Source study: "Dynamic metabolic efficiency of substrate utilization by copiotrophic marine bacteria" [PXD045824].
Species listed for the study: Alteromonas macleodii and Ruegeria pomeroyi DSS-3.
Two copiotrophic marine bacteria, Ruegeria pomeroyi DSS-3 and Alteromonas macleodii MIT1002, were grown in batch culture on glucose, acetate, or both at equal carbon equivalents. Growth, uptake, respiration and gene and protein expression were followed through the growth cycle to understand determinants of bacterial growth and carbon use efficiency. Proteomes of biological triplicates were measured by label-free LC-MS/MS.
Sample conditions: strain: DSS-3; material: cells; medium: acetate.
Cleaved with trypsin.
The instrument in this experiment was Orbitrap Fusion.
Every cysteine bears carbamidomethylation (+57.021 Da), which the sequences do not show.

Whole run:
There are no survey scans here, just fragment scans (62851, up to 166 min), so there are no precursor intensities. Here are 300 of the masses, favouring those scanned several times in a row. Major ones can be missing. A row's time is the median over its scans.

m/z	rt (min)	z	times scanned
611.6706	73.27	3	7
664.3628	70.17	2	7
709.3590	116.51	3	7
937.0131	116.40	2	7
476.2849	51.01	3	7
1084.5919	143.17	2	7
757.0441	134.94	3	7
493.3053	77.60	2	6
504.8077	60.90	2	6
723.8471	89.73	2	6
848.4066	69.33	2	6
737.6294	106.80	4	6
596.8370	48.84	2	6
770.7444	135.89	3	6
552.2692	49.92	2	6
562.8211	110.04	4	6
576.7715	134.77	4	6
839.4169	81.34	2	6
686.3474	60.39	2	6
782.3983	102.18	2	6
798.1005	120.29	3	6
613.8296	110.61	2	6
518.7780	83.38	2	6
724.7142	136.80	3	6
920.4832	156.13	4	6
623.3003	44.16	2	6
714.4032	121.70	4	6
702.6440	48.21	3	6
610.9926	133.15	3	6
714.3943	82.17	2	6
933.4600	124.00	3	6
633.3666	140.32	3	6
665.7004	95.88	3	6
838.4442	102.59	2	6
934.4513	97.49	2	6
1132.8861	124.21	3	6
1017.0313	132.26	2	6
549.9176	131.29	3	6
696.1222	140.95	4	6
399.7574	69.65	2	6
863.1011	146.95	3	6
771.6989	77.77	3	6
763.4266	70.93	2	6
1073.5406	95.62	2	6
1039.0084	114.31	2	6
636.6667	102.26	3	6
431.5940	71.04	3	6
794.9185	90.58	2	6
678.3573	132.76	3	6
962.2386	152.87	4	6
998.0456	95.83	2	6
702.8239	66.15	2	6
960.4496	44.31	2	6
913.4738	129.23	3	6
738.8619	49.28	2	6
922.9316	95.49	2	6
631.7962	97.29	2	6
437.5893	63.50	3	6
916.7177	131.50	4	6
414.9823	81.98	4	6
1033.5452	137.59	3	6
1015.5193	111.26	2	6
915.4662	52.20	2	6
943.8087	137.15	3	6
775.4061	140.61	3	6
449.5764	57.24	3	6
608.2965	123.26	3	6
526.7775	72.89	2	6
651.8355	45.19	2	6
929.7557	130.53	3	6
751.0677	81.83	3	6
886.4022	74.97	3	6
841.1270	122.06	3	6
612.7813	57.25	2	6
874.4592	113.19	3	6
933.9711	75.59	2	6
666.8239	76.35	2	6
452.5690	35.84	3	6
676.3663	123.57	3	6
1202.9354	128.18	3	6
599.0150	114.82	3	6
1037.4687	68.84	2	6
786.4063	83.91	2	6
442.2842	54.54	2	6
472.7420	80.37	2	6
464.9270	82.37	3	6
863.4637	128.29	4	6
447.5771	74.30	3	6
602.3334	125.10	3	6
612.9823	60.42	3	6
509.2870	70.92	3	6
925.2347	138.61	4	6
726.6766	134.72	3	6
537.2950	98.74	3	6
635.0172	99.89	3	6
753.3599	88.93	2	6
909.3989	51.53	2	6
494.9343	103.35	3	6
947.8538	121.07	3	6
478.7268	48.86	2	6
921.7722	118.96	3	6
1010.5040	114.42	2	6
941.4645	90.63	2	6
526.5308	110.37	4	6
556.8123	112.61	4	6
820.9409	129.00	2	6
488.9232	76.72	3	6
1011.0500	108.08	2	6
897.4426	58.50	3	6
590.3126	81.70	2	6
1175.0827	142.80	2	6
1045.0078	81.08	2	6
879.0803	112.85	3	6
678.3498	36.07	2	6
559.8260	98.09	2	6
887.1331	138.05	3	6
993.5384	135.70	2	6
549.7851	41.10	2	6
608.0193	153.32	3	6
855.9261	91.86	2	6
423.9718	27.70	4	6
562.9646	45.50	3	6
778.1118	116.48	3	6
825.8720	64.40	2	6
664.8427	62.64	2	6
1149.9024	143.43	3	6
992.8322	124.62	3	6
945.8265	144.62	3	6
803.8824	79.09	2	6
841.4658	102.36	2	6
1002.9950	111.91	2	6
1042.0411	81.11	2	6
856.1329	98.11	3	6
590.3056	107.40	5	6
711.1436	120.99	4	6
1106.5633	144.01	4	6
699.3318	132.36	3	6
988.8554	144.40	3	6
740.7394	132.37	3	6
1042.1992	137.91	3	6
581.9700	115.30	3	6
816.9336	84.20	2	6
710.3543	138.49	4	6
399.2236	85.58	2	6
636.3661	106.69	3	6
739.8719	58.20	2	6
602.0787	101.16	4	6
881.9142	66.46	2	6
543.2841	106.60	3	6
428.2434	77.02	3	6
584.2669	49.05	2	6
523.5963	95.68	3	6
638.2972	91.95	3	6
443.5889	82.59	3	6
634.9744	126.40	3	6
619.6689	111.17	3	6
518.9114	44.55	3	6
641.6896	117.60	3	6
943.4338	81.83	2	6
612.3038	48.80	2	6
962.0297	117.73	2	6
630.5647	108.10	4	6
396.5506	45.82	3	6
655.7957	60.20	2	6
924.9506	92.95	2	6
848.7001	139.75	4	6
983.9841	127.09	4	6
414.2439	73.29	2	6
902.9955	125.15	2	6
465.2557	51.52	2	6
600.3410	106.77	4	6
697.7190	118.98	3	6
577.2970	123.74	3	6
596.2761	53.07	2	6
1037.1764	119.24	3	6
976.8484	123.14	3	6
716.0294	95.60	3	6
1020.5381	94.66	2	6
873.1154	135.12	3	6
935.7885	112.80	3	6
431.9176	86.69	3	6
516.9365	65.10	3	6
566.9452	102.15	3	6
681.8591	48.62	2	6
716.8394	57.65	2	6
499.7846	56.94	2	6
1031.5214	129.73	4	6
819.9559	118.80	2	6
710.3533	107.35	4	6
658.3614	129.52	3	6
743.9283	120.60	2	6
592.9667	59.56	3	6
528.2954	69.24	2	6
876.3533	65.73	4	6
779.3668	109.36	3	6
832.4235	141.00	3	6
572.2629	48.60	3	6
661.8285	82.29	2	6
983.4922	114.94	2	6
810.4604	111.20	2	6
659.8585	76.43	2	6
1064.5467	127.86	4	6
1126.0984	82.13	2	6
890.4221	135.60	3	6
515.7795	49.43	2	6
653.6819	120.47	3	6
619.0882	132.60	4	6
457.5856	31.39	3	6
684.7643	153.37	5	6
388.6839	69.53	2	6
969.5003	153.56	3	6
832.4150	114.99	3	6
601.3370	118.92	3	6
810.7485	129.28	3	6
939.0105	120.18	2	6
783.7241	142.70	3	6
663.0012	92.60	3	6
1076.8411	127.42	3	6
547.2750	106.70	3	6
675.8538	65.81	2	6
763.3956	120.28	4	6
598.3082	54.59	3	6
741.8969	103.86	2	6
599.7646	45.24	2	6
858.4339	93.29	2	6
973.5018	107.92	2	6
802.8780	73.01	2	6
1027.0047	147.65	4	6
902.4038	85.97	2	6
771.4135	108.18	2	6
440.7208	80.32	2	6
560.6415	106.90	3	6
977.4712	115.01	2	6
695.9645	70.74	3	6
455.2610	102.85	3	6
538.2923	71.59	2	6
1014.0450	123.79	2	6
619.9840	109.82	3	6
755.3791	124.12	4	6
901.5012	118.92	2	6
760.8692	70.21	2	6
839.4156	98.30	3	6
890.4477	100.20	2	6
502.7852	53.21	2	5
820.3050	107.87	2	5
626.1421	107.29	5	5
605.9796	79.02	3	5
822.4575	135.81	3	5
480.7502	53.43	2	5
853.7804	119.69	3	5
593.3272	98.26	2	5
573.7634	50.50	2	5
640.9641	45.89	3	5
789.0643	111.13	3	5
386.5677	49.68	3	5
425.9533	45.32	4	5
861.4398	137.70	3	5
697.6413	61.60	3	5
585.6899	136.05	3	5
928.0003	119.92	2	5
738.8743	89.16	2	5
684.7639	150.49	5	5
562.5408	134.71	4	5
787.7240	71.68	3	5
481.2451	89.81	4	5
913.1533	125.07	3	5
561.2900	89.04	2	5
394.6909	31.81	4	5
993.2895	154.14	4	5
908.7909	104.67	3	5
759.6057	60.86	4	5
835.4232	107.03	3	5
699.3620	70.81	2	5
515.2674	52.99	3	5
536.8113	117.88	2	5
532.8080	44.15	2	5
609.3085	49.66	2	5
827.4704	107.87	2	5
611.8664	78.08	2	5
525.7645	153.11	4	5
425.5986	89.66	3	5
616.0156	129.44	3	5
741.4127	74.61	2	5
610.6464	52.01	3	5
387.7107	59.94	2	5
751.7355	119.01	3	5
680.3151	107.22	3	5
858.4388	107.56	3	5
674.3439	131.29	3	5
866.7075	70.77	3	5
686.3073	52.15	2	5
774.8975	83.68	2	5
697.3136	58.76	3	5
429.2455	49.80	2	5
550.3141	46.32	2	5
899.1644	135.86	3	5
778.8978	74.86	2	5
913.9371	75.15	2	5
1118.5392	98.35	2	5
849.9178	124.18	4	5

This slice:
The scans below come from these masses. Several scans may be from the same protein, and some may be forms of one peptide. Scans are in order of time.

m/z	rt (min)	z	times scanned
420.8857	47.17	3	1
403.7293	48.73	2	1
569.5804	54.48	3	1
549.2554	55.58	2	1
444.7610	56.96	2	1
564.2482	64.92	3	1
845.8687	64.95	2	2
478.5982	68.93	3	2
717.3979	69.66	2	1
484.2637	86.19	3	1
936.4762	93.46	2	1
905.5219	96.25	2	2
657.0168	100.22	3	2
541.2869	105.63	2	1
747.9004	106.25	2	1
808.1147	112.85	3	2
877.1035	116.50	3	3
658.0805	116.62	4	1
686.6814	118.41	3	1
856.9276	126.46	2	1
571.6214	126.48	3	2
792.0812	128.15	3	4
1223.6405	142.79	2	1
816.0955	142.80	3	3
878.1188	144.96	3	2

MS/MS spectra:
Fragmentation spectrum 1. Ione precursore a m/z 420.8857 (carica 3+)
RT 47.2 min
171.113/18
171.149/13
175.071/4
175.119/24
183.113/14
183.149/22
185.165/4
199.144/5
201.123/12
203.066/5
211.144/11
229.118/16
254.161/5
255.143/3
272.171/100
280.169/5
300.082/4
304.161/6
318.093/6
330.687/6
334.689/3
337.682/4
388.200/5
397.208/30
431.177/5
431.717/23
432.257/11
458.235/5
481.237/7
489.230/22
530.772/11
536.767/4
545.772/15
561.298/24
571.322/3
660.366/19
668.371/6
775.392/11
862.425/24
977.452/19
Best hit: AVLDSDVEKER
ID confidence: 99%
Runners-up: none
From: DUF5333 domain-containing protein (SPO2775, Q5LPS4)
Fragment annotation:
| m/z | ion |
|---|---|
| 171.113 | b2 |
| 175.071 | internal DS-CO |
| 175.119 | y1 |
| 201.123 | internal LD-CO |
| 203.066 | internal DS |
| 229.118 | internal LD |
| 300.082 | internal DSD-H2O |
| 304.161 | y2 |
| 318.093 | internal DSD |
| 330.687 | y5(2+) |
| 388.200 | y6(2+) |
| 397.208 | y10(3+) |
| 431.177 | internal LDSD |
| 431.717 | y7(2+) |
| 432.257 | y3 |
| 489.230 | y8(2+) |
| 536.767 | y9-H2O(2+) |
| 545.772 | y9(2+) |
| 561.298 | y4 |
| 660.366 | y5 |
| 775.392 | y6 |
| 862.425 | y7 |
| 977.452 | y8 |

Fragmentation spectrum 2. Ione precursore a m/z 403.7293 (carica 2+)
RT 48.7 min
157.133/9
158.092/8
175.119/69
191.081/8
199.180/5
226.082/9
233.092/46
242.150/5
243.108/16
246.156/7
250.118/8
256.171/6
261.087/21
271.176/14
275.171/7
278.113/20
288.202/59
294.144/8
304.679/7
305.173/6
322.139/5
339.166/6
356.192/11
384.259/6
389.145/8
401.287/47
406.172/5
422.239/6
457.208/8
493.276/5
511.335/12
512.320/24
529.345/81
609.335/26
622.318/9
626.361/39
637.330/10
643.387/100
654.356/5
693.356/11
Best hit: YNAGLLR
ID confidence: 75%
Runners-up: none
Fragment annotation:
| m/z | ion |
|---|---|
| 158.092 | y1-NH3 |
| 175.119 | y1 |
| 242.150 | internal AGL |
| 243.108 | internal NAG |
| 250.118 | a2 |
| 261.087 | b2-NH3 |
| 271.176 | y2-NH3 |
| 278.113 | b2 |
| 288.202 | y2 |
| 356.192 | internal NAGL |
| 384.259 | y3-NH3 |
| 389.145 | b4-NH3 |
| 401.287 | y3 |
| 406.172 | b4 |
| 512.320 | y5-NH3 |
| 529.345 | y5 |
| 626.361 | y6-NH3 |
| 643.387 | y6 |
Probable second peptide in the scan: LAEAFGAK/2 at m/z 403.72, with y3 275.171, y4 422.239, y5 493.276, y6 622.318, y7 693.356

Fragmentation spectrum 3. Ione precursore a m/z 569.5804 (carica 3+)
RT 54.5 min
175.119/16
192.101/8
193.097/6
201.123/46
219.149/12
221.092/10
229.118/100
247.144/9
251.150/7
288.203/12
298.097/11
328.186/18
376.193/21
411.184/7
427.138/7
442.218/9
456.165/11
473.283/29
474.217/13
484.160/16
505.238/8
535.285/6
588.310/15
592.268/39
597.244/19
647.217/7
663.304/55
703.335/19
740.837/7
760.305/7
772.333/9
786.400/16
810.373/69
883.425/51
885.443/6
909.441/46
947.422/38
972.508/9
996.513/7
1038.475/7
Best hit: YGECHLPM(ox)DDAQVR
ID confidence: 99%
Runners-up: none
From: Imidazoleglycerol-phosphate dehydratase (hisB, Q5LU92)
Fragment annotation:
| m/z | ion |
|---|---|
| 175.119 | y1 |
| 193.097 | a2 |
| 221.092 | b2 |
| 427.138 | internal ECH |
| 442.218 | y8-CH4SO(2+) |
| 473.283 | y4 |
| 474.217 | y8(2+) |
| 484.160 | internal GECH |
| 588.310 | y5 |
| 647.217 | b5 |
| 703.335 | y6 |
| 760.305 | b6 |
| 772.333 | y13(2+) |
| 883.425 | y8-CH4SO |
| 947.422 | y8 |
| 996.513 | y9-CH4SO |

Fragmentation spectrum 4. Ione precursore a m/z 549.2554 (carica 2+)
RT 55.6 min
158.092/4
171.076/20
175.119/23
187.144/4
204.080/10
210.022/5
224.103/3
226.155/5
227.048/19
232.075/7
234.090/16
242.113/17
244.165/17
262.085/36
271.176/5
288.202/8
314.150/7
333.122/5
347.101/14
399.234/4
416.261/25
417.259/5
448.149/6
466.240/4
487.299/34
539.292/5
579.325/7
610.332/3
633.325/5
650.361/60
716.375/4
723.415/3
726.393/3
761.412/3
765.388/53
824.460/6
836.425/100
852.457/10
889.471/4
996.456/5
Best hit: TCADYAGALR
ID confidence: 99%
Runners-up: none
From: LAO/AO transport system ATPase (SPO0973, Q5LUT0)
Fragment annotation:
| m/z | ion |
|---|---|
| 158.092 | y1-NH3 |
| 175.119 | y1 |
| 204.080 | internal CA-CO |
| 232.075 | internal CA |
| 234.090 | a2 |
| 262.085 | b2 |
| 271.176 | y2-NH3 |
| 288.202 | y2 |
| 333.122 | b3 |
| 347.101 | internal CAD |
| 399.234 | y4-NH3 |
| 416.261 | y4 |
| 448.149 | b4 |
| 487.299 | y5 |
| 650.361 | y6 |
| 765.388 | y7 |
| 836.425 | y8 |
| 996.456 | y9 |
Probable second peptide in the scan: RLGPDALEPK/2 at m/z 548.31, with y2 244.165, b5 539.292, b6 610.332, b7 723.415, b8 852.457

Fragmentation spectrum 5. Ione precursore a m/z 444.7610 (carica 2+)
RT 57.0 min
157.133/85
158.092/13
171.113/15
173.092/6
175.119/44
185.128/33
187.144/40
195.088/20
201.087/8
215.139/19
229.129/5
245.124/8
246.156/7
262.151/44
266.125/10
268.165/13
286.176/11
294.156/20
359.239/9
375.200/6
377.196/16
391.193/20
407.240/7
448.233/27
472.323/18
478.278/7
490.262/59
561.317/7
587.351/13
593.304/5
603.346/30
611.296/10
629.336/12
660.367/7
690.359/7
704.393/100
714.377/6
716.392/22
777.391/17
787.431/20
Best hit: AITLVESR
ID confidence: 99%
Runners-up: none
From: LAO/AO transport system ATPase (SPO0973, Q5LUT0)
Fragment annotation:
| m/z | ion |
|---|---|
| 157.133 | a2 |
| 158.092 | y1-NH3 |
| 175.119 | y1 |
| 185.128 | b2 |
| 187.144 | internal IT-CO |
| 215.139 | internal IT |
| 245.124 | y2-NH3 |
| 262.151 | y2 |
| 268.165 | b3-H2O |
| 286.176 | b3 |
| 391.193 | y3 |
| 490.262 | y4 |
| 603.346 | y5 |
| 704.393 | y6 |
Probable second peptide in the scan: VAEDIALR/2 at m/z 443.75, with b2 171.113, y3 359.239, y4 472.323, y5 587.351, y6 716.392, y7 787.431

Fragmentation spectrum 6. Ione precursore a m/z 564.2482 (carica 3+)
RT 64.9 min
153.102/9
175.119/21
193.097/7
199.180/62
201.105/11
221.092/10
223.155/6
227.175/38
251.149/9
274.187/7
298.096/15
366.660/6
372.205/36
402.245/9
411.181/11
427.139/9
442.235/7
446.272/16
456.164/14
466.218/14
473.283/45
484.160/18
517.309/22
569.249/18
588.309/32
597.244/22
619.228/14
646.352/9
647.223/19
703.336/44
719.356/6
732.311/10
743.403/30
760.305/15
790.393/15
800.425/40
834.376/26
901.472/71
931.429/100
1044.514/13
Relative to scan 3, this peptide measures about 16.00 Da lighter. Shared peaks include that scan's b2, b5, b6, y1, y4, y5 and y6. Shifted by that mass, divided by the ion's charge: that scan's y8 to 931.429, y8(2+) to 466.218.
Best hit: YGECHLPMDDAQVR
ID confidence: 99%
Runners-up: none
From: Imidazoleglycerol-phosphate dehydratase (hisB, Q5LU92)
Fragment annotation:
| m/z | ion |
|---|---|
| 175.119 | y1 |
| 193.097 | a2 |
| 221.092 | b2 |
| 223.155 | internal HL-CO |
| 251.149 | internal HL |
| 274.187 | y2 |
| 298.096 | internal CH |
| 402.245 | y3 |
| 411.181 | internal CHL |
| 427.139 | internal ECH |
| 466.218 | y8(2+) |
| 473.283 | y4 |
| 484.160 | internal GECH |
| 588.309 | y5 |
| 619.228 | a5 |
| 647.223 | b5 |
| 703.336 | y6 |
| 732.311 | a6 |
| 760.305 | b6 |
| 834.376 | y7 |
| 931.429 | y8 |
| 1044.514 | y9 |
Probable second peptide in the scan: LLTGPEAGITR/2 at m/z 564.32, with b2 227.175, y4 446.272, y5 517.309, y6 646.352, y7 743.403, y8 800.425, y9 901.472

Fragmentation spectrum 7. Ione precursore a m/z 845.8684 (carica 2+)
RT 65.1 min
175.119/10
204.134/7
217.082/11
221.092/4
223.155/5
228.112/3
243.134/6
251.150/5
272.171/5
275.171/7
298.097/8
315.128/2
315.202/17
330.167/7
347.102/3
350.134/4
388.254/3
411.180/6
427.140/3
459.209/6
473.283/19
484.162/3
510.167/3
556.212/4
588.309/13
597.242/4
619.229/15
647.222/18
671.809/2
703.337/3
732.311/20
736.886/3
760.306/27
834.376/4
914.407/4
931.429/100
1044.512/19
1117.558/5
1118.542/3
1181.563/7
The same neutral mass as scan 6, at another charge and at about the same time. The peaks in common include scan 6's b6, y1, y4, y5, y6, y7, y8 and y9.
Best hit: YGECHLPMDDAQVR
ID confidence: 99%
Runners-up: none
From: Imidazoleglycerol-phosphate dehydratase (hisB, Q5LU92)
Fragment annotation:
| m/z | ion |
|---|---|
| 175.119 | y1 |
| 221.092 | b2 |
| 223.155 | internal HL-CO |
| 251.150 | internal HL |
| 298.097 | internal CH |
| 315.128 | internal DAQ |
| 347.102 | internal GEC |
| 350.134 | b3 |
| 411.180 | internal CHL |
| 427.140 | internal ECH |
| 473.283 | y4 |
| 484.162 | internal GECH |
| 510.167 | b4 |
| 588.309 | y5 |
| 619.229 | a5 |
| 647.222 | b5 |
| 703.337 | y6 |
| 732.311 | a6 |
| 760.306 | b6 |
| 834.376 | y7 |
| 914.407 | y8-NH3 |
| 931.429 | y8 |
| 1044.512 | y9 |
| 1181.563 | y10 |
Probable second peptide in the scan: SELEIDKDNAGELAGK/2 at m/z 844.92, with y2 204.134, b2 217.082, y3 275.171, b3 330.167, y4 388.254, b4 459.209

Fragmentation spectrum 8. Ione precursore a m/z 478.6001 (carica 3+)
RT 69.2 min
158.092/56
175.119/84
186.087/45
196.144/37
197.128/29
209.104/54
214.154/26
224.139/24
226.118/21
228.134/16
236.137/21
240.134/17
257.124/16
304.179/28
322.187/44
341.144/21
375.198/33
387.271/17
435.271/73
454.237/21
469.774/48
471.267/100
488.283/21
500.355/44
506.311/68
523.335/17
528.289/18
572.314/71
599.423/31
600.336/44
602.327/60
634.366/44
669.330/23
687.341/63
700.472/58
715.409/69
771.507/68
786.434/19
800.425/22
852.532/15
Best hit: HALLAQLDTPQAR
ID confidence: 99%
Runners-up: none
From: LAO/AO transport system ATPase (SPO0973, Q5LUT0)
Fragment annotation:
| m/z | ion |
|---|---|
| 158.092 | y1-NH3 |
| 175.119 | y1 |
| 209.104 | b2 |
| 226.118 | internal PQ |
| 236.137 | y4(2+) |
| 304.179 | b3-H2O |
| 322.187 | b3 |
| 435.271 | b4 |
| 454.237 | y4-NH3 |
| 471.267 | y4 |
| 506.311 | b5 |
| 572.314 | y5 |
| 634.366 | b6 |
| 669.330 | y6-H2O |
| 687.341 | y6 |
| 800.425 | y7 |
Probable second peptide in the scan: QLINIAER/2 at m/z 478.78, with y3 375.198, y4 488.283, y5 602.327, y6 715.409

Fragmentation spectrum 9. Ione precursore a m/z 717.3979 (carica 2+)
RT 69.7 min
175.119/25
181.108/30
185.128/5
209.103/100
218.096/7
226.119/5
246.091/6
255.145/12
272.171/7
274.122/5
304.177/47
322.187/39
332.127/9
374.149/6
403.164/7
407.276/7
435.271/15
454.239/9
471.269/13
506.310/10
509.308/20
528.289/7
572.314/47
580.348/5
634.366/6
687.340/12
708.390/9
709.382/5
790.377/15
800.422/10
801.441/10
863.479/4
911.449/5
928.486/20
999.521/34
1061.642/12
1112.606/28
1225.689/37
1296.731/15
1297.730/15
Same neutral mass as scan 8, at another charge and at about the same time. Shared peaks include that scan's b4, b5, b6, y1, y4, y5, y6 and y7.
Best hit: HALLAQLDTPQAR
ID confidence: 99%
Runners-up: none
From: LAO/AO transport system ATPase (SPO0973, Q5LUT0)
Fragment annotation:
| m/z | ion |
|---|---|
| 175.119 | y1 |
| 181.108 | a2 |
| 185.128 | internal AL |
| 209.103 | b2 |
| 226.119 | internal PQ |
| 304.177 | b3-H2O |
| 322.187 | b3 |
| 407.276 | a4 |
| 435.271 | b4 |
| 454.239 | y4-NH3 |
| 471.269 | y4 |
| 506.310 | b5 |
| 572.314 | y5 |
| 634.366 | b6 |
| 687.340 | y6 |
| 708.390 | prec-H2O(2+) |
| 800.422 | y7 |
| 911.449 | y8-NH3 |
| 928.486 | y8 |
| 999.521 | y9 |
| 1112.606 | y10 |
| 1225.689 | y11 |
| 1296.731 | y12 |
| 1297.730 | y12+i |

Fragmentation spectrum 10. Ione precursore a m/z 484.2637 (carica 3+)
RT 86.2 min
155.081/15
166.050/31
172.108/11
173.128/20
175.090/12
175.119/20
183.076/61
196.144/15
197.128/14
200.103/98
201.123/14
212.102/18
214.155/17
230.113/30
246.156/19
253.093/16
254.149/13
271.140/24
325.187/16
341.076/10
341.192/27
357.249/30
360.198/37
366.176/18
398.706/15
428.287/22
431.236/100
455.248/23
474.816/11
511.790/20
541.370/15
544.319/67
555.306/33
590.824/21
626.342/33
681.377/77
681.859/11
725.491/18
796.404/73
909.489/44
Best hit: AQAASLLDHLAGAGR
ID confidence: 99%
Runners-up: none
From: LAO/AO transport system ATPase (SPO0973, Q5LUT0)
Fragment annotation:
| m/z | ion |
|---|---|
| 172.108 | a2 |
| 173.128 | internal SL-CO |
| 175.119 | y1 |
| 183.076 | b2-NH3 |
| 200.103 | b2 |
| 201.123 | internal SL |
| 212.102 | internal AAS-H2O |
| 230.113 | internal AAS |
| 253.093 | internal DH |
| 271.140 | b3 |
| 341.192 | y7(2+) |
| 360.198 | y4 |
| 366.176 | internal LDH |
| 398.706 | y8(2+) |
| 431.236 | y5 |
| 455.248 | y9(2+) |
| 511.790 | y10(2+) |
| 544.319 | y6 |
| 555.306 | y11(2+) |
| 590.824 | y12(2+) |
| 626.342 | y13(2+) |
| 681.377 | y7 |
| 681.859 | y14-NH3(2+) |
| 796.404 | y8 |
| 909.489 | y9 |
Probable second peptide in the scan: QIALIAPIK/2 at m/z 483.82, with y3 357.249, y4 428.287, y5 541.370, y7 725.491

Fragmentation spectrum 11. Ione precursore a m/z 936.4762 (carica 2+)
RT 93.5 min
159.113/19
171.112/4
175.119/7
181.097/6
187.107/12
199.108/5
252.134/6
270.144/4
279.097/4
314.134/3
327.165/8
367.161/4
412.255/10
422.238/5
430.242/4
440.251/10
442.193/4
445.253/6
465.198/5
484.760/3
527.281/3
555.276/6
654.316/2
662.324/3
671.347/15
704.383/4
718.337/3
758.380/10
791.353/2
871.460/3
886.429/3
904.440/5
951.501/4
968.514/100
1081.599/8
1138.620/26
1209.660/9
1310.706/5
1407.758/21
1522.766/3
Best hit: SVYDPTAGLPLSPEAQAR
ID confidence: 99%
Runners-up: none
From: Glycosyl transferase family 28 C-terminal domain-containing protein (SPO0555, Q5LVY9)
Fragment annotation:
| m/z | ion |
|---|---|
| 159.113 | a2 |
| 171.112 | internal GL |
| 175.119 | y1 |
| 181.097 | internal PT-H2O |
| 187.107 | b2 |
| 199.108 | internal PT |
| 252.134 | internal PTA-H2O |
| 270.144 | internal PTA |
| 279.097 | internal YD |
| 314.134 | internal DPT |
| 327.165 | internal PTAG |
| 440.251 | internal PTAGL |
| 445.253 | y4 |
| 465.198 | b4 |
| 484.760 | y9(2+) |
| 654.316 | y6-NH3 |
| 671.347 | y6 |
| 704.383 | y14(2+) |
| 758.380 | y7 |
| 791.353 | b8 |
| 871.460 | y8 |
| 886.429 | b9-H2O |
| 904.440 | b9 |
| 968.514 | y9 |
| 1081.599 | y10 |
| 1138.620 | y11 |
| 1209.660 | y12 |
| 1310.706 | y13 |
| 1407.758 | y14 |

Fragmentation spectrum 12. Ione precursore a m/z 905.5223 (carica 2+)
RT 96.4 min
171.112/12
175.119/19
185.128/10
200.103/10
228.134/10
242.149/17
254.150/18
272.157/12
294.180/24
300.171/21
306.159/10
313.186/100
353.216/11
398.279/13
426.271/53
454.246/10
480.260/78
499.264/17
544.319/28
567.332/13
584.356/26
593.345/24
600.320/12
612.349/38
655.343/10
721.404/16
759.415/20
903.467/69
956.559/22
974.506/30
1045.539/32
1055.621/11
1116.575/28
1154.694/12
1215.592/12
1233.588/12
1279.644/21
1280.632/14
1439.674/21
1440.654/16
Best hit: not identified
Part of the spectrum fits: GLTVCYAAAPFDAQAVR/2 at m/z 905.45, with b2 171.112, y1 175.119, y5 544.319, y8 903.467, y9 974.506, y10 1045.539, y11 1116.575, y12 1279.644, y13 1439.674

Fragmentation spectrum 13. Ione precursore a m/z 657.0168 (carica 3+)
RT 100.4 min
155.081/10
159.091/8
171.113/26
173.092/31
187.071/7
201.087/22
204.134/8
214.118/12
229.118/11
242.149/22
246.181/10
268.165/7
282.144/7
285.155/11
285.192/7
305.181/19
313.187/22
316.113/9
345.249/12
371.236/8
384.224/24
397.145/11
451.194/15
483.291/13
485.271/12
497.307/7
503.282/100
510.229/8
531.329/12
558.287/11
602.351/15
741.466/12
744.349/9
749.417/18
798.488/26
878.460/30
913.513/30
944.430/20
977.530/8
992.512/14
Best hit: unidentified
Part of the spectrum fits: AEDAKTAAGELDGPLWVVK/3 at m/z 657.35, with b2 201.087, y2 246.181, b3 316.113, y3 345.249, y4 531.329, y6 741.466, y7 798.488, y8 913.513, b10 944.430

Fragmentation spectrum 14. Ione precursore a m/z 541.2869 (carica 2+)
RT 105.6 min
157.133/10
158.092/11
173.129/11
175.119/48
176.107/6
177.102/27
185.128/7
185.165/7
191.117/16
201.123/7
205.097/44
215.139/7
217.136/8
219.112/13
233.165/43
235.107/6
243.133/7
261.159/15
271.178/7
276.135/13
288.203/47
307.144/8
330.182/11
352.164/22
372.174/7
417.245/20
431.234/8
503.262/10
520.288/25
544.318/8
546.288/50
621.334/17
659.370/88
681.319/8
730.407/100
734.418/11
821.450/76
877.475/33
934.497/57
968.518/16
Best hit: FGFALEEIR
ID confidence: 99%
Runners-up: none
From: Transcriptional regulator, merR family (SPO2912, Q5LPD6)
Fragment annotation:
| m/z | ion |
|---|---|
| 157.133 | internal AL-CO |
| 158.092 | y1-NH3 |
| 175.119 | y1 |
| 177.102 | a2 |
| 185.128 | internal AL |
| 191.117 | internal FA-CO |
| 205.097 | b2 |
| 215.139 | internal LE-CO |
| 219.112 | internal FA |
| 243.133 | internal LE |
| 271.178 | y2-NH3 |
| 276.135 | internal GFA |
| 288.203 | y2 |
| 352.164 | b3 |
| 372.174 | internal LEE |
| 417.245 | y3 |
| 546.288 | y4 |
| 659.370 | y5 |
| 730.407 | y6 |
| 877.475 | y7 |
| 934.497 | y8 |
Probable second peptide in the scan: IFSLTPFTR/2 at m/z 541.31, with b2 261.159, y4 520.288, y5 621.334, y6 734.418, y7 821.450, y8 968.518

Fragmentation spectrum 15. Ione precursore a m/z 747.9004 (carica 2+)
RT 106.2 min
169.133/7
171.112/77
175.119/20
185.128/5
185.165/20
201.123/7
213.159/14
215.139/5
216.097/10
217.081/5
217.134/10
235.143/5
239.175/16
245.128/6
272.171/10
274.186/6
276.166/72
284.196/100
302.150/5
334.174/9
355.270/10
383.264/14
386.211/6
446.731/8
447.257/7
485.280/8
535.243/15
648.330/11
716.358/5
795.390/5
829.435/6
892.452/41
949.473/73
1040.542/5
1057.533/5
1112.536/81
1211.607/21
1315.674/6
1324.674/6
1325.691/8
Best hit: AVLVYGPFLSGDTR
ID confidence: 99%
Runners-up: none
From: Glycosyl transferase family 28 C-terminal domain-containing protein (SPO0555, Q5LVY9)
Fragment annotation:
| m/z | ion |
|---|---|
| 171.112 | b2 |
| 175.119 | y1 |
| 185.165 | internal VL-CO |
| 201.123 | internal LS |
| 213.159 | internal VL |
| 217.081 | internal DT |
| 217.134 | internal PF-CO |
| 245.128 | internal PF |
| 276.166 | y2 |
| 284.196 | b3 |
| 302.150 | internal GPF |
| 355.270 | a4 |
| 383.264 | b4 |
| 446.731 | y8(2+) |
| 535.243 | y5 |
| 648.330 | y6 |
| 892.452 | y8 |
| 949.473 | y9 |
| 1112.536 | y10 |
| 1211.607 | y11 |

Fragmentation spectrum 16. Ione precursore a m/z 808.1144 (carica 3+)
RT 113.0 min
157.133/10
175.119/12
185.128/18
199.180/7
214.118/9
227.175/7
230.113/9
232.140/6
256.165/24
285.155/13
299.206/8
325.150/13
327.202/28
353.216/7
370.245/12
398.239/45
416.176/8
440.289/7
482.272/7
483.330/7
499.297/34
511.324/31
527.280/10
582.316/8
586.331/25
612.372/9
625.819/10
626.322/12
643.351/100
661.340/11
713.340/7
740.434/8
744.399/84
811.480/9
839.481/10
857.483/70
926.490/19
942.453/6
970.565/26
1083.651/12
Best hit: ALAAAITQADPSASALILTGSPVAGR
ID confidence: 99%
Runners-up: none
From: Glycosyl transferase family 28 C-terminal domain-containing protein (SPO0555, Q5LVY9)
Fragment annotation:
| m/z | ion |
|---|---|
| 157.133 | a2 |
| 175.119 | y1 |
| 185.128 | b2 |
| 199.180 | internal LI-CO |
| 214.118 | internal AAA |
| 227.175 | internal LI |
| 230.113 | internal TQ |
| 232.140 | y2 |
| 256.165 | b3 |
| 285.155 | y6-NH3(2+) |
| 299.206 | a4 |
| 327.202 | b4 |
| 370.245 | a5 |
| 398.239 | b5 |
| 416.176 | internal TQAD |
| 482.272 | y5-NH3 |
| 483.330 | a6 |
| 499.297 | y5 |
| 511.324 | b6 |
| 527.280 | internal PSASAL |
| 586.331 | y6 |
| 612.372 | b7 |
| 626.322 | y7-NH3 |
| 643.351 | y7 |
| 740.434 | b8 |
| 744.399 | y8 |
| 857.483 | y9 |
| 926.490 | b10 |
| 970.565 | y10 |
| 1083.651 | y11 |

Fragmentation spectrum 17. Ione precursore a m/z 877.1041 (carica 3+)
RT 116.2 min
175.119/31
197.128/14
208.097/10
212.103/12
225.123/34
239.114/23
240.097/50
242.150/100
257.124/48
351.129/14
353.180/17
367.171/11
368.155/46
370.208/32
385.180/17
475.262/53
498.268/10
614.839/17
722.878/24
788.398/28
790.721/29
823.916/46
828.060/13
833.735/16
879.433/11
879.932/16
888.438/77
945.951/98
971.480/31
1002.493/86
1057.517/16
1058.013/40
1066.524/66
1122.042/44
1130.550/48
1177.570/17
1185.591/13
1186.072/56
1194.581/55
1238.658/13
Best hit: LQQQQLDEAMSELQQLRDQTAR
ID confidence: 99%
Runners-up: none
From: Transcriptional regulator, merR family (SPO2912, Q5LPD6)
Fragment annotation:
| m/z | ion |
|---|---|
| 175.119 | y1 |
| 225.123 | b2-NH3 |
| 242.150 | b2 |
| 257.124 | internal QQ |
| 353.180 | b3-NH3 |
| 370.208 | b3 |
| 385.180 | internal QQQ |
| 475.262 | y4 |
| 498.268 | b4 |
| 614.839 | y10(2+) |
| 722.878 | y12(2+) |
| 788.398 | y13(2+) |
| 823.916 | y14(2+) |
| 879.433 | y15-H2O(2+) |
| 879.932 | y15-NH3(2+) |
| 888.438 | y15(2+) |
| 945.951 | y16(2+) |
| 1002.493 | y17(2+) |
| 1057.517 | y18-H2O(2+) |
| 1058.013 | y18-NH3(2+) |
| 1066.524 | y18(2+) |
| 1122.042 | y19-NH3(2+) |
| 1130.550 | y19(2+) |
| 1186.072 | y20-NH3(2+) |
| 1194.581 | y20(2+) |

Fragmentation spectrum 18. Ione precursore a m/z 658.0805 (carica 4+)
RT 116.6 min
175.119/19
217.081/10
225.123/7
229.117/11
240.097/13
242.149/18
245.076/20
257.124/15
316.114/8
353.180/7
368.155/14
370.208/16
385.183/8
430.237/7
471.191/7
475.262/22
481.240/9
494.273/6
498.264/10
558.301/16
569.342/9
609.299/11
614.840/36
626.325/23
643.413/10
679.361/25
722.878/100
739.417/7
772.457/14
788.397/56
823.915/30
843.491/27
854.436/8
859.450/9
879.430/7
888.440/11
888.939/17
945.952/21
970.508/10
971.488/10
The same neutral mass as scan 17, at another charge and at about the same time. Recurring here: scan 17's y1, y4, y10(2+), y12(2+), y13(2+), y14(2+), y15(2+) and y16(2+).
Best hit: LQQQQLDEAMSELQQLRDQTAR
ID confidence: 99%
Runners-up: none
From: Transcriptional regulator, merR family (SPO2912, Q5LPD6)
Fragment annotation:
| m/z | ion |
|---|---|
| 175.119 | y1 |
| 217.081 | internal SE |
| 225.123 | b2-NH3 |
| 229.117 | internal LD |
| 242.149 | b2 |
| 245.076 | internal DE |
| 257.124 | internal QQ |
| 316.114 | internal DEA |
| 353.180 | b3-NH3 |
| 370.208 | b3 |
| 385.183 | internal QQQ |
| 430.237 | y7(2+) |
| 475.262 | y4 |
| 481.240 | b4-NH3 |
| 494.273 | y8(2+) |
| 498.264 | b4 |
| 558.301 | y9(2+) |
| 609.299 | b5-NH3 |
| 614.840 | y10(2+) |
| 626.325 | b5 |
| 679.361 | y11(2+) |
| 722.878 | y12(2+) |
| 788.397 | y13(2+) |
| 823.915 | y14(2+) |
| 854.436 | b7 |
| 879.430 | y15-H2O(2+) |
| 888.440 | y15(2+) |
| 888.939 | y15(2+)+i |
| 945.952 | y16(2+) |
| 970.508 | y8-NH3 |

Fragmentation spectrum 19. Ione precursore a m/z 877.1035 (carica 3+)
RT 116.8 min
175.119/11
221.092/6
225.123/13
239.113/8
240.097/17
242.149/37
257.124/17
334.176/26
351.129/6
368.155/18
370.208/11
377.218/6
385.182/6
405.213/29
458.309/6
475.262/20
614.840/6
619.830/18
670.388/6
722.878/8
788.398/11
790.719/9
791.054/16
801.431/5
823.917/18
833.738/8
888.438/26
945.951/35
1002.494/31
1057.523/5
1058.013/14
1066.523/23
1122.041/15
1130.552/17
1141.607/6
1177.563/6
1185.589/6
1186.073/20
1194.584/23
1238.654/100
The same precursor as scan 17. The peaks in common include scan 17's y13(2+), y14(2+), y15(2+), y16(2+), y17(2+), y18(2+), y19(2+) and y20(2+).
Best hit: LQQQQLDEAMSELQQLRDQTAR
ID confidence: 99%
Runners-up: none
From: Transcriptional regulator, merR family (SPO2912, Q5LPD6)
Fragment annotation:
| m/z | ion |
|---|---|
| 175.119 | y1 |
| 225.123 | b2-NH3 |
| 242.149 | b2 |
| 257.124 | internal QQ |
| 370.208 | b3 |
| 385.182 | internal QQQ |
| 475.262 | y4 |
| 614.840 | y10(2+) |
| 722.878 | y12(2+) |
| 788.398 | y13(2+) |
| 823.917 | y14(2+) |
| 888.438 | y15(2+) |
| 945.951 | y16(2+) |
| 1002.494 | y17(2+) |
| 1057.523 | y18-H2O(2+) |
| 1058.013 | y18-NH3(2+) |
| 1066.523 | y18(2+) |
| 1122.041 | y19-NH3(2+) |
| 1130.552 | y19(2+) |
| 1186.073 | y20-NH3(2+) |
| 1194.584 | y20(2+) |

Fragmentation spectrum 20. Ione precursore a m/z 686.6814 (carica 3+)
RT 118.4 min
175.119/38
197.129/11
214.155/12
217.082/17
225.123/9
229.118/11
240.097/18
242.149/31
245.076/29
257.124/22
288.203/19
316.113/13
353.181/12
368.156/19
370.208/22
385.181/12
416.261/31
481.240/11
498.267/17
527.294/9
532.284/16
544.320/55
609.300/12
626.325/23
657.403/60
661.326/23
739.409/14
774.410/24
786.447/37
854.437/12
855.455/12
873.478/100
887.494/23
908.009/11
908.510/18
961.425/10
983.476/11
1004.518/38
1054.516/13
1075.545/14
Relative to scan 19, this peptide measures about 571.27 Da lighter. The peaks in common include scan 19's b2, b3 and y1.
Best hit: LQQQQLDEAMSELQQLR
ID confidence: 99%
Runners-up: none
From: Transcriptional regulator, merR family (SPO2912, Q5LPD6)
Fragment annotation:
| m/z | ion |
|---|---|
| 175.119 | y1 |
| 214.155 | a2 |
| 217.082 | internal SE |
| 225.123 | b2-NH3 |
| 229.118 | internal LD |
| 242.149 | b2 |
| 245.076 | internal DE |
| 257.124 | internal QQ |
| 288.203 | y2 |
| 316.113 | internal DEA |
| 353.181 | b3-NH3 |
| 370.208 | b3 |
| 385.181 | internal QQQ |
| 416.261 | y3 |
| 481.240 | b4-NH3 |
| 498.267 | b4 |
| 527.294 | y4-NH3 |
| 544.320 | y4 |
| 609.300 | b5-NH3 |
| 626.325 | b5 |
| 657.403 | y5 |
| 739.409 | b6 |
| 786.447 | y6 |
| 854.437 | b7 |
| 873.478 | y7 |
| 983.476 | b8 |
| 1004.518 | y8 |
| 1054.516 | b9 |
| 1075.545 | y9 |

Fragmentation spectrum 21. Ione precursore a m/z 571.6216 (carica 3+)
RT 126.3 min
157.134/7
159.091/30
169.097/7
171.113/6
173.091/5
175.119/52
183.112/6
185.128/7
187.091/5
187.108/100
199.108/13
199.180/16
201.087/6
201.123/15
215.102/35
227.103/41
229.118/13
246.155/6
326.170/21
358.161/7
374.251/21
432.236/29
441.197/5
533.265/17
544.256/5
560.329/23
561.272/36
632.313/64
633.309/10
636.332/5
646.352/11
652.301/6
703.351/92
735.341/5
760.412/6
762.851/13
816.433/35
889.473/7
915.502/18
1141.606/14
Best hit: DVLDEPEVLAAEWAR
ID confidence: 99%
Runners-up: none
From: Glycosyl transferase family 28 C-terminal domain-containing protein (SPO0555, Q5LVY9)
Fragment annotation:
| m/z | ion |
|---|---|
| 157.134 | internal LA-CO |
| 159.091 | imm(W) |
| 173.091 | internal AE-CO |
| 175.119 | y1 |
| 185.128 | internal LA |
| 187.108 | a2 |
| 199.108 | internal EP-CO |
| 201.087 | internal AE |
| 201.123 | internal LD-CO |
| 215.102 | b2 |
| 227.103 | internal EP |
| 229.118 | internal LD |
| 246.155 | y2 |
| 326.170 | internal PEV |
| 358.161 | internal LDE |
| 432.236 | y3 |
| 544.256 | y4-NH3 |
| 561.272 | y4 |
| 632.313 | y5 |
| 703.351 | y6 |
| 816.433 | y7 |
| 915.502 | y8 |
| 1141.606 | y10 |

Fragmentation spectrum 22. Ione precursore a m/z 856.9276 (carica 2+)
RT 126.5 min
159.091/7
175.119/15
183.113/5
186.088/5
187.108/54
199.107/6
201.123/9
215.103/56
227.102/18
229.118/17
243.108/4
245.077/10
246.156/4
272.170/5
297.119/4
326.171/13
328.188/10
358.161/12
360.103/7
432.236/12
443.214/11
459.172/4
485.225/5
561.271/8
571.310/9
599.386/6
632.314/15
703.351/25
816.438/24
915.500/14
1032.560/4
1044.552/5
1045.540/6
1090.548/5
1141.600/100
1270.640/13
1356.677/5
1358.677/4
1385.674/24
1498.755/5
Same neutral mass as scan 21, at another charge and at about the same time. The peaks in common include that scan's y2, y3, y4, y5, y6, y7, y8 and y10.
Best hit: DVLDEPEVLAAEWAR
ID confidence: 99%
Runners-up: none
From: Glycosyl transferase family 28 C-terminal domain-containing protein (SPO0555, Q5LVY9)
Fragment annotation:
| m/z | ion |
|---|---|
| 159.091 | imm(W) |
| 175.119 | y1 |
| 187.108 | a2 |
| 199.107 | internal EP-CO |
| 201.123 | internal LD-CO |
| 215.103 | b2 |
| 227.102 | internal EP |
| 229.118 | internal LD |
| 245.077 | internal DE |
| 246.156 | y2 |
| 326.171 | internal PEV |
| 328.188 | b3 |
| 358.161 | internal LDE |
| 432.236 | y3 |
| 443.214 | b4 |
| 561.271 | y4 |
| 571.310 | y10(2+) |
| 632.314 | y5 |
| 703.351 | y6 |
| 816.438 | y7 |
| 915.500 | y8 |
| 1044.552 | y9 |
| 1141.600 | y10 |
| 1270.640 | y11 |
| 1385.674 | y12 |
| 1498.755 | y13 |

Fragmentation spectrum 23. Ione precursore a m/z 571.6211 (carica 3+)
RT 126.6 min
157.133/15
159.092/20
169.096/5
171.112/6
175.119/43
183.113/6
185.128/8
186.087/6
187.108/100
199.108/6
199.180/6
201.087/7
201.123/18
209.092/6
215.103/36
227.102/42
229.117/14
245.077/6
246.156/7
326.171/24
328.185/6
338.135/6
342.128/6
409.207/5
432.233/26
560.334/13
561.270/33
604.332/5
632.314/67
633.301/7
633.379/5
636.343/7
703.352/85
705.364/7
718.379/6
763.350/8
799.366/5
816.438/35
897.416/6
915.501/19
Same neutral mass as scan 22, at another charge and at about the same time. Recurring here: that scan's y1, y2, y3, y4, y5, y6, y7 and y8.
Best hit: DVLDEPEVLAAEWAR
ID confidence: 99%
Runners-up: none
From: Glycosyl transferase family 28 C-terminal domain-containing protein (SPO0555, Q5LVY9)
Fragment annotation:
| m/z | ion |
|---|---|
| 157.133 | internal LA-CO |
| 159.092 | imm(W) |
| 175.119 | y1 |
| 185.128 | internal LA |
| 187.108 | a2 |
| 199.108 | internal EP-CO |
| 201.087 | internal AE |
| 201.123 | internal LD-CO |
| 209.092 | internal EP-H2O |
| 215.103 | b2 |
| 227.102 | internal EP |
| 229.117 | internal LD |
| 245.077 | internal DE |
| 246.156 | y2 |
| 326.171 | internal PEV |
| 328.185 | b3 |
| 342.128 | internal DEP |
| 432.233 | y3 |
| 561.270 | y4 |
| 632.314 | y5 |
| 703.352 | y6 |
| 816.438 | y7 |
| 897.416 | b8 |
| 915.501 | y8 |

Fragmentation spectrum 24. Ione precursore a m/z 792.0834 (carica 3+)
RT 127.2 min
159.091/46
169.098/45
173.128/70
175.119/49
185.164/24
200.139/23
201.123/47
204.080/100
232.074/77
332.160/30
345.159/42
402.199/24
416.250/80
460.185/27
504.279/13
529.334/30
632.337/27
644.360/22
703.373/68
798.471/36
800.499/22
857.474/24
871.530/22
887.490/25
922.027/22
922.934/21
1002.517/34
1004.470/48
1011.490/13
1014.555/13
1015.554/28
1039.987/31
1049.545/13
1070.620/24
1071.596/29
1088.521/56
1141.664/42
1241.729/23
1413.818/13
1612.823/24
Best hit: CALDLSGRPFLVWNVDLPTAK picked at isotope +2
ID confidence: 85%
Runners-up: CALDLSGRPFLVWN(deam)VDLPTAK picked at isotope +1 (confidence 5%)
From: Imidazoleglycerol-phosphate dehydratase (hisB, Q5LU92)
Fragment annotation for the first candidate:
| m/z | ion |
|---|---|
| 159.091 | imm(W) |
| 200.139 | y2-H2O |
| 201.123 | y2-NH3 |
| 204.080 | a2 |
| 232.074 | b2 |
| 345.159 | b3 |
| 416.250 | y4 |
| 460.185 | b4 |
| 529.334 | y5 |
| 644.360 | y6 |
| 857.474 | y8 |
| 1014.555 | y18(2+) |

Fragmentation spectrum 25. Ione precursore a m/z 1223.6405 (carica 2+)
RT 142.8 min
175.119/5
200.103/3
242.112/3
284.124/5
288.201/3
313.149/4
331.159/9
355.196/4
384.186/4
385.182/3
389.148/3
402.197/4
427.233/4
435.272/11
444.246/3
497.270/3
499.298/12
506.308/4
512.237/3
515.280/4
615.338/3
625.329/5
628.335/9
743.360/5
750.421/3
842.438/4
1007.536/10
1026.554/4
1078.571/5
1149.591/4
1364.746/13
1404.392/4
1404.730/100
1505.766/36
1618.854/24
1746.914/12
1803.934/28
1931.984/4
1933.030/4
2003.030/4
Best hit: LSTAAAQGQLTPASAAEQMLAFLR
ID confidence: 99%
Runners-up: none
From: LAO/AO transport system ATPase (SPO0973, Q5LUT0)
Fragment annotation:
| m/z | ion |
|---|---|
| 175.119 | y1 |
| 200.103 | internal AQ |
| 288.201 | y2 |
| 331.159 | internal STAA |
| 355.196 | b4-H2O |
| 385.182 | internal AQGQ |
| 389.148 | internal EQM |
| 435.272 | y3 |
| 444.246 | b5 |
| 497.270 | b6-H2O |
| 506.308 | y4 |
| 515.280 | b6 |
| 625.329 | b7-H2O |
| 750.421 | y6 |
| 1007.536 | y8 |
| 1078.571 | y9 |
| 1149.591 | y10 |
| 1404.730 | y13 |
| 1505.766 | y14 |
| 1618.854 | y15 |
| 1746.914 | y16 |
| 1803.934 | y17 |
| 1931.984 | y18 |
| 2003.030 | y19 |

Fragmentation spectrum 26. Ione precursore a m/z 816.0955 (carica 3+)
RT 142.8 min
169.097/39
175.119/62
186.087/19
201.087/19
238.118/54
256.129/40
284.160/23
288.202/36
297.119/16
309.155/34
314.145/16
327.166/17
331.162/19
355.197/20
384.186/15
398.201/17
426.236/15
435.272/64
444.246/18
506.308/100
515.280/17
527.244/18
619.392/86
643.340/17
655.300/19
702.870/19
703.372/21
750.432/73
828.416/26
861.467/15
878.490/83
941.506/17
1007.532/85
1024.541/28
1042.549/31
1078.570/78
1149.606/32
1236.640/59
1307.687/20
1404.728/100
The same neutral mass as scan 25, in a different charge state and at about the same time. Recurring here: scan 25's y2, y3, y4, y6, y8, y9, y10 and y13.
Best hit: LSTAAAQGQLTPASAAEQMLAFLR
ID confidence: 99%
Runners-up: none
From: LAO/AO transport system ATPase (SPO0973, Q5LUT0)
Fragment annotation:
| m/z | ion |
|---|---|
| 169.097 | internal PA |
| 175.119 | y1 |
| 186.087 | internal QG |
| 201.087 | internal AE |
| 238.118 | internal PAS-H2O |
| 256.129 | internal PAS |
| 284.160 | b3-H2O |
| 288.202 | y2 |
| 314.145 | internal QGQ |
| 327.166 | internal PASA |
| 331.162 | internal STAA |
| 355.197 | b4-H2O |
| 398.201 | internal PASAA |
| 426.236 | b5-H2O |
| 435.272 | y3 |
| 444.246 | b5 |
| 506.308 | y4 |
| 515.280 | b6 |
| 527.244 | internal PASAAE |
| 619.392 | y5 |
| 643.340 | b7 |
| 702.870 | y13(2+) |
| 703.372 | y13(2+)+i |
| 750.432 | y6 |
| 828.416 | b9 |
| 861.467 | y7-NH3 |
| 878.490 | y7 |
| 941.506 | b10 |
| 1007.532 | y8 |
| 1024.541 | b11-H2O |
| 1042.549 | b11 |
| 1078.570 | y9 |
| 1149.606 | y10 |
| 1236.640 | y11 |
| 1307.687 | y12 |
| 1404.728 | y13 |

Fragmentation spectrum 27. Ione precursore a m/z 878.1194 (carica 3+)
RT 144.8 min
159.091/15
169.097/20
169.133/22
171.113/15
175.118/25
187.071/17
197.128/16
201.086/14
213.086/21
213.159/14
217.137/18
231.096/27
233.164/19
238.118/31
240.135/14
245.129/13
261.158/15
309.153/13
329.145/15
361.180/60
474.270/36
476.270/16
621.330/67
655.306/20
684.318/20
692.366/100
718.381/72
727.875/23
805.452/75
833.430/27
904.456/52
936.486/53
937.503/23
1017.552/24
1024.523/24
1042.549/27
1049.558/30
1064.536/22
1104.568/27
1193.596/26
Against scan 25, this peptide measures about 186.07 Da heavier. Moved by the same mass: scan 25's y1 to 361.180 (y3 here), y2 to 474.270 (y4 here), y3 to 621.330 (y5 here), y4 to 692.366 (y6 here), y6 to 936.486 (y8 here).
Best hit: LSTAAAQGQLTPASAAEQMLAFLREG
ID confidence: 90%
Runners-up: none
From: LAO/AO transport system ATPase (SPO0973, Q5LUT0)
Fragment annotation:
| m/z | ion |
|---|---|
| 169.097 | internal PA |
| 187.071 | y2-H2O |
| 201.086 | internal AE |
| 217.137 | internal ML-CO |
| 233.164 | internal FL-CO |
| 245.129 | internal ML |
| 261.158 | internal FL |
| 329.145 | internal AEQ |
| 361.180 | y3 |
| 474.270 | y4 |
| 621.330 | y5 |
| 692.366 | y6 |
| 805.452 | y7 |
| 936.486 | y8 |
| 1024.523 | b11-H2O |
| 1042.549 | b11 |
| 1064.536 | y9 |
| 1193.596 | y10 |

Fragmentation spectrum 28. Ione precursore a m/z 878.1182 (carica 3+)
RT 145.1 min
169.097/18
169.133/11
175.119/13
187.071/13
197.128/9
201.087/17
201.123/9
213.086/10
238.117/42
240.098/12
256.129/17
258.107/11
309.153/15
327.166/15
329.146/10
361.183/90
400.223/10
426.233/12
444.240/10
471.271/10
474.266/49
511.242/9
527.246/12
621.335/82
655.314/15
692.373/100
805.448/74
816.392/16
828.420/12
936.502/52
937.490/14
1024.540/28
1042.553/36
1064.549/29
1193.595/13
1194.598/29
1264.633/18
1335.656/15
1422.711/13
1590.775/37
Same precursor as scan 27 and at about the same time. Recurring here: that scan's y3, y4, y5, y6, y7, y8, y9 and y10.
Best hit: LSTAAAQGQLTPASAAEQMLAFLREG
ID confidence: 99%
Runners-up: none
From: LAO/AO transport system ATPase (SPO0973, Q5LUT0)
Fragment annotation:
| m/z | ion |
|---|---|
| 169.097 | internal PA |
| 187.071 | y2-H2O |
| 201.087 | internal AE |
| 201.123 | b2 |
| 238.117 | internal PAS-H2O |
| 240.098 | internal EQ-H2O |
| 256.129 | internal PAS |
| 258.107 | internal EQ |
| 327.166 | internal PASA |
| 329.146 | internal AEQ |
| 361.183 | y3 |
| 426.233 | b5-H2O |
| 444.240 | b5 |
| 474.266 | y4 |
| 527.246 | internal PASAAE |
| 621.335 | y5 |
| 692.373 | y6 |
| 805.448 | y7 |
| 828.420 | b9 |
| 936.502 | y8 |
| 1024.540 | b11-H2O |
| 1042.553 | b11 |
| 1064.549 | y9 |
| 1193.595 | y10 |
| 1264.633 | y11 |
| 1335.656 | y12 |
| 1422.711 | y13 |
| 1590.775 | y15 |

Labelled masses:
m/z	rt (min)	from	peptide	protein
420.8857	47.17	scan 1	AVLDSDVEKER	DUF5333 domain-containing protein (Q5LPS4)
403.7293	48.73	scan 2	YNAGLLR (uncertain)	-
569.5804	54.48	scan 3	YGECHLPM(ox)DDAQVR	hisB
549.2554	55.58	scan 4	TCADYAGALR	LAO/AO transport system ATPase (Q5LUT0)
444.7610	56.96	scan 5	AITLVESR	LAO/AO transport system ATPase (Q5LUT0)
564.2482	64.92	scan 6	YGECHLPMDDAQVR	hisB
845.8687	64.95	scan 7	YGECHLPMDDAQVR	hisB
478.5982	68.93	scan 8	HALLAQLDTPQAR	LAO/AO transport system ATPase (Q5LUT0)
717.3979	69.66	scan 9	HALLAQLDTPQAR	LAO/AO transport system ATPase (Q5LUT0)
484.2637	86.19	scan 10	AQAASLLDHLAGAGR	LAO/AO transport system ATPase (Q5LUT0)
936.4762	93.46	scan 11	SVYDPTAGLPLSPEAQAR	Glycosyl transferase family 28 C-terminal domain-containing protein (Q5LVY9)
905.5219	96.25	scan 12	unassigned	-
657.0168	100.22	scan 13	unassigned	-
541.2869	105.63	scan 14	FGFALEEIR	Transcriptional regulator, merR family (Q5LPD6)
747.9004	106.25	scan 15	AVLVYGPFLSGDTR	Glycosyl transferase family 28 C-terminal domain-containing protein (Q5LVY9)
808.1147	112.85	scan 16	ALAAAITQADPSASALILTGSPVAGR	Glycosyl transferase family 28 C-terminal domain-containing protein (Q5LVY9)
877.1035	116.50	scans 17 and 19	LQQQQLDEAMSELQQLRDQTAR	Transcriptional regulator, merR family (Q5LPD6)
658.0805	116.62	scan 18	LQQQQLDEAMSELQQLRDQTAR	Transcriptional regulator, merR family (Q5LPD6)
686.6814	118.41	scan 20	LQQQQLDEAMSELQQLR	Transcriptional regulator, merR family (Q5LPD6)
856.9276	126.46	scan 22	DVLDEPEVLAAEWAR	Glycosyl transferase family 28 C-terminal domain-containing protein (Q5LVY9)
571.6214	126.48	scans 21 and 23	DVLDEPEVLAAEWAR	Glycosyl transferase family 28 C-terminal domain-containing protein (Q5LVY9)
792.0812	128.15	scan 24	CALDLSGRPFLVWNVDLPTAK picked at isotope +2	hisB
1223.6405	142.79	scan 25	LSTAAAQGQLTPASAAEQMLAFLR	LAO/AO transport system ATPase (Q5LUT0)
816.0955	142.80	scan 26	LSTAAAQGQLTPASAAEQMLAFLR	LAO/AO transport system ATPase (Q5LUT0)
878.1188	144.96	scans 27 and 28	LSTAAAQGQLTPASAAEQMLAFLREG	LAO/AO transport system ATPase (Q5LUT0)

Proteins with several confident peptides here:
- Scans 3, 6, 7 and 24: 2 peptides of Imidazoleglycerol-phosphate dehydratase (hisB, Q5LU92). These scans cover residues 91-125 of its 195 residues.
- Scans 4, 5, 8, 9, 10, 25, 26, 27 and 28: 6 peptides of LAO/AO transport system ATPase (SPO0973, Q5LUT0). These scans cover residues 21-28, 34-48, 209-218, 282-294 and 300-325 of its 325 residues.
- Scans 11, 15, 16, 21, 22 and 23: 4 peptides of Glycosyl transferase family 28 C-terminal domain-containing protein (SPO0555, Q5LVY9). These scans cover residues 34-59, 148-162, 183-200 and 254-267 of its 404 residues.
- Scans 14, 17, 18, 19 and 20: 3 peptides of Transcriptional regulator, merR family (SPO2912, Q5LPD6). These scans cover residues 59-67 and 98-119 of its 122 residues.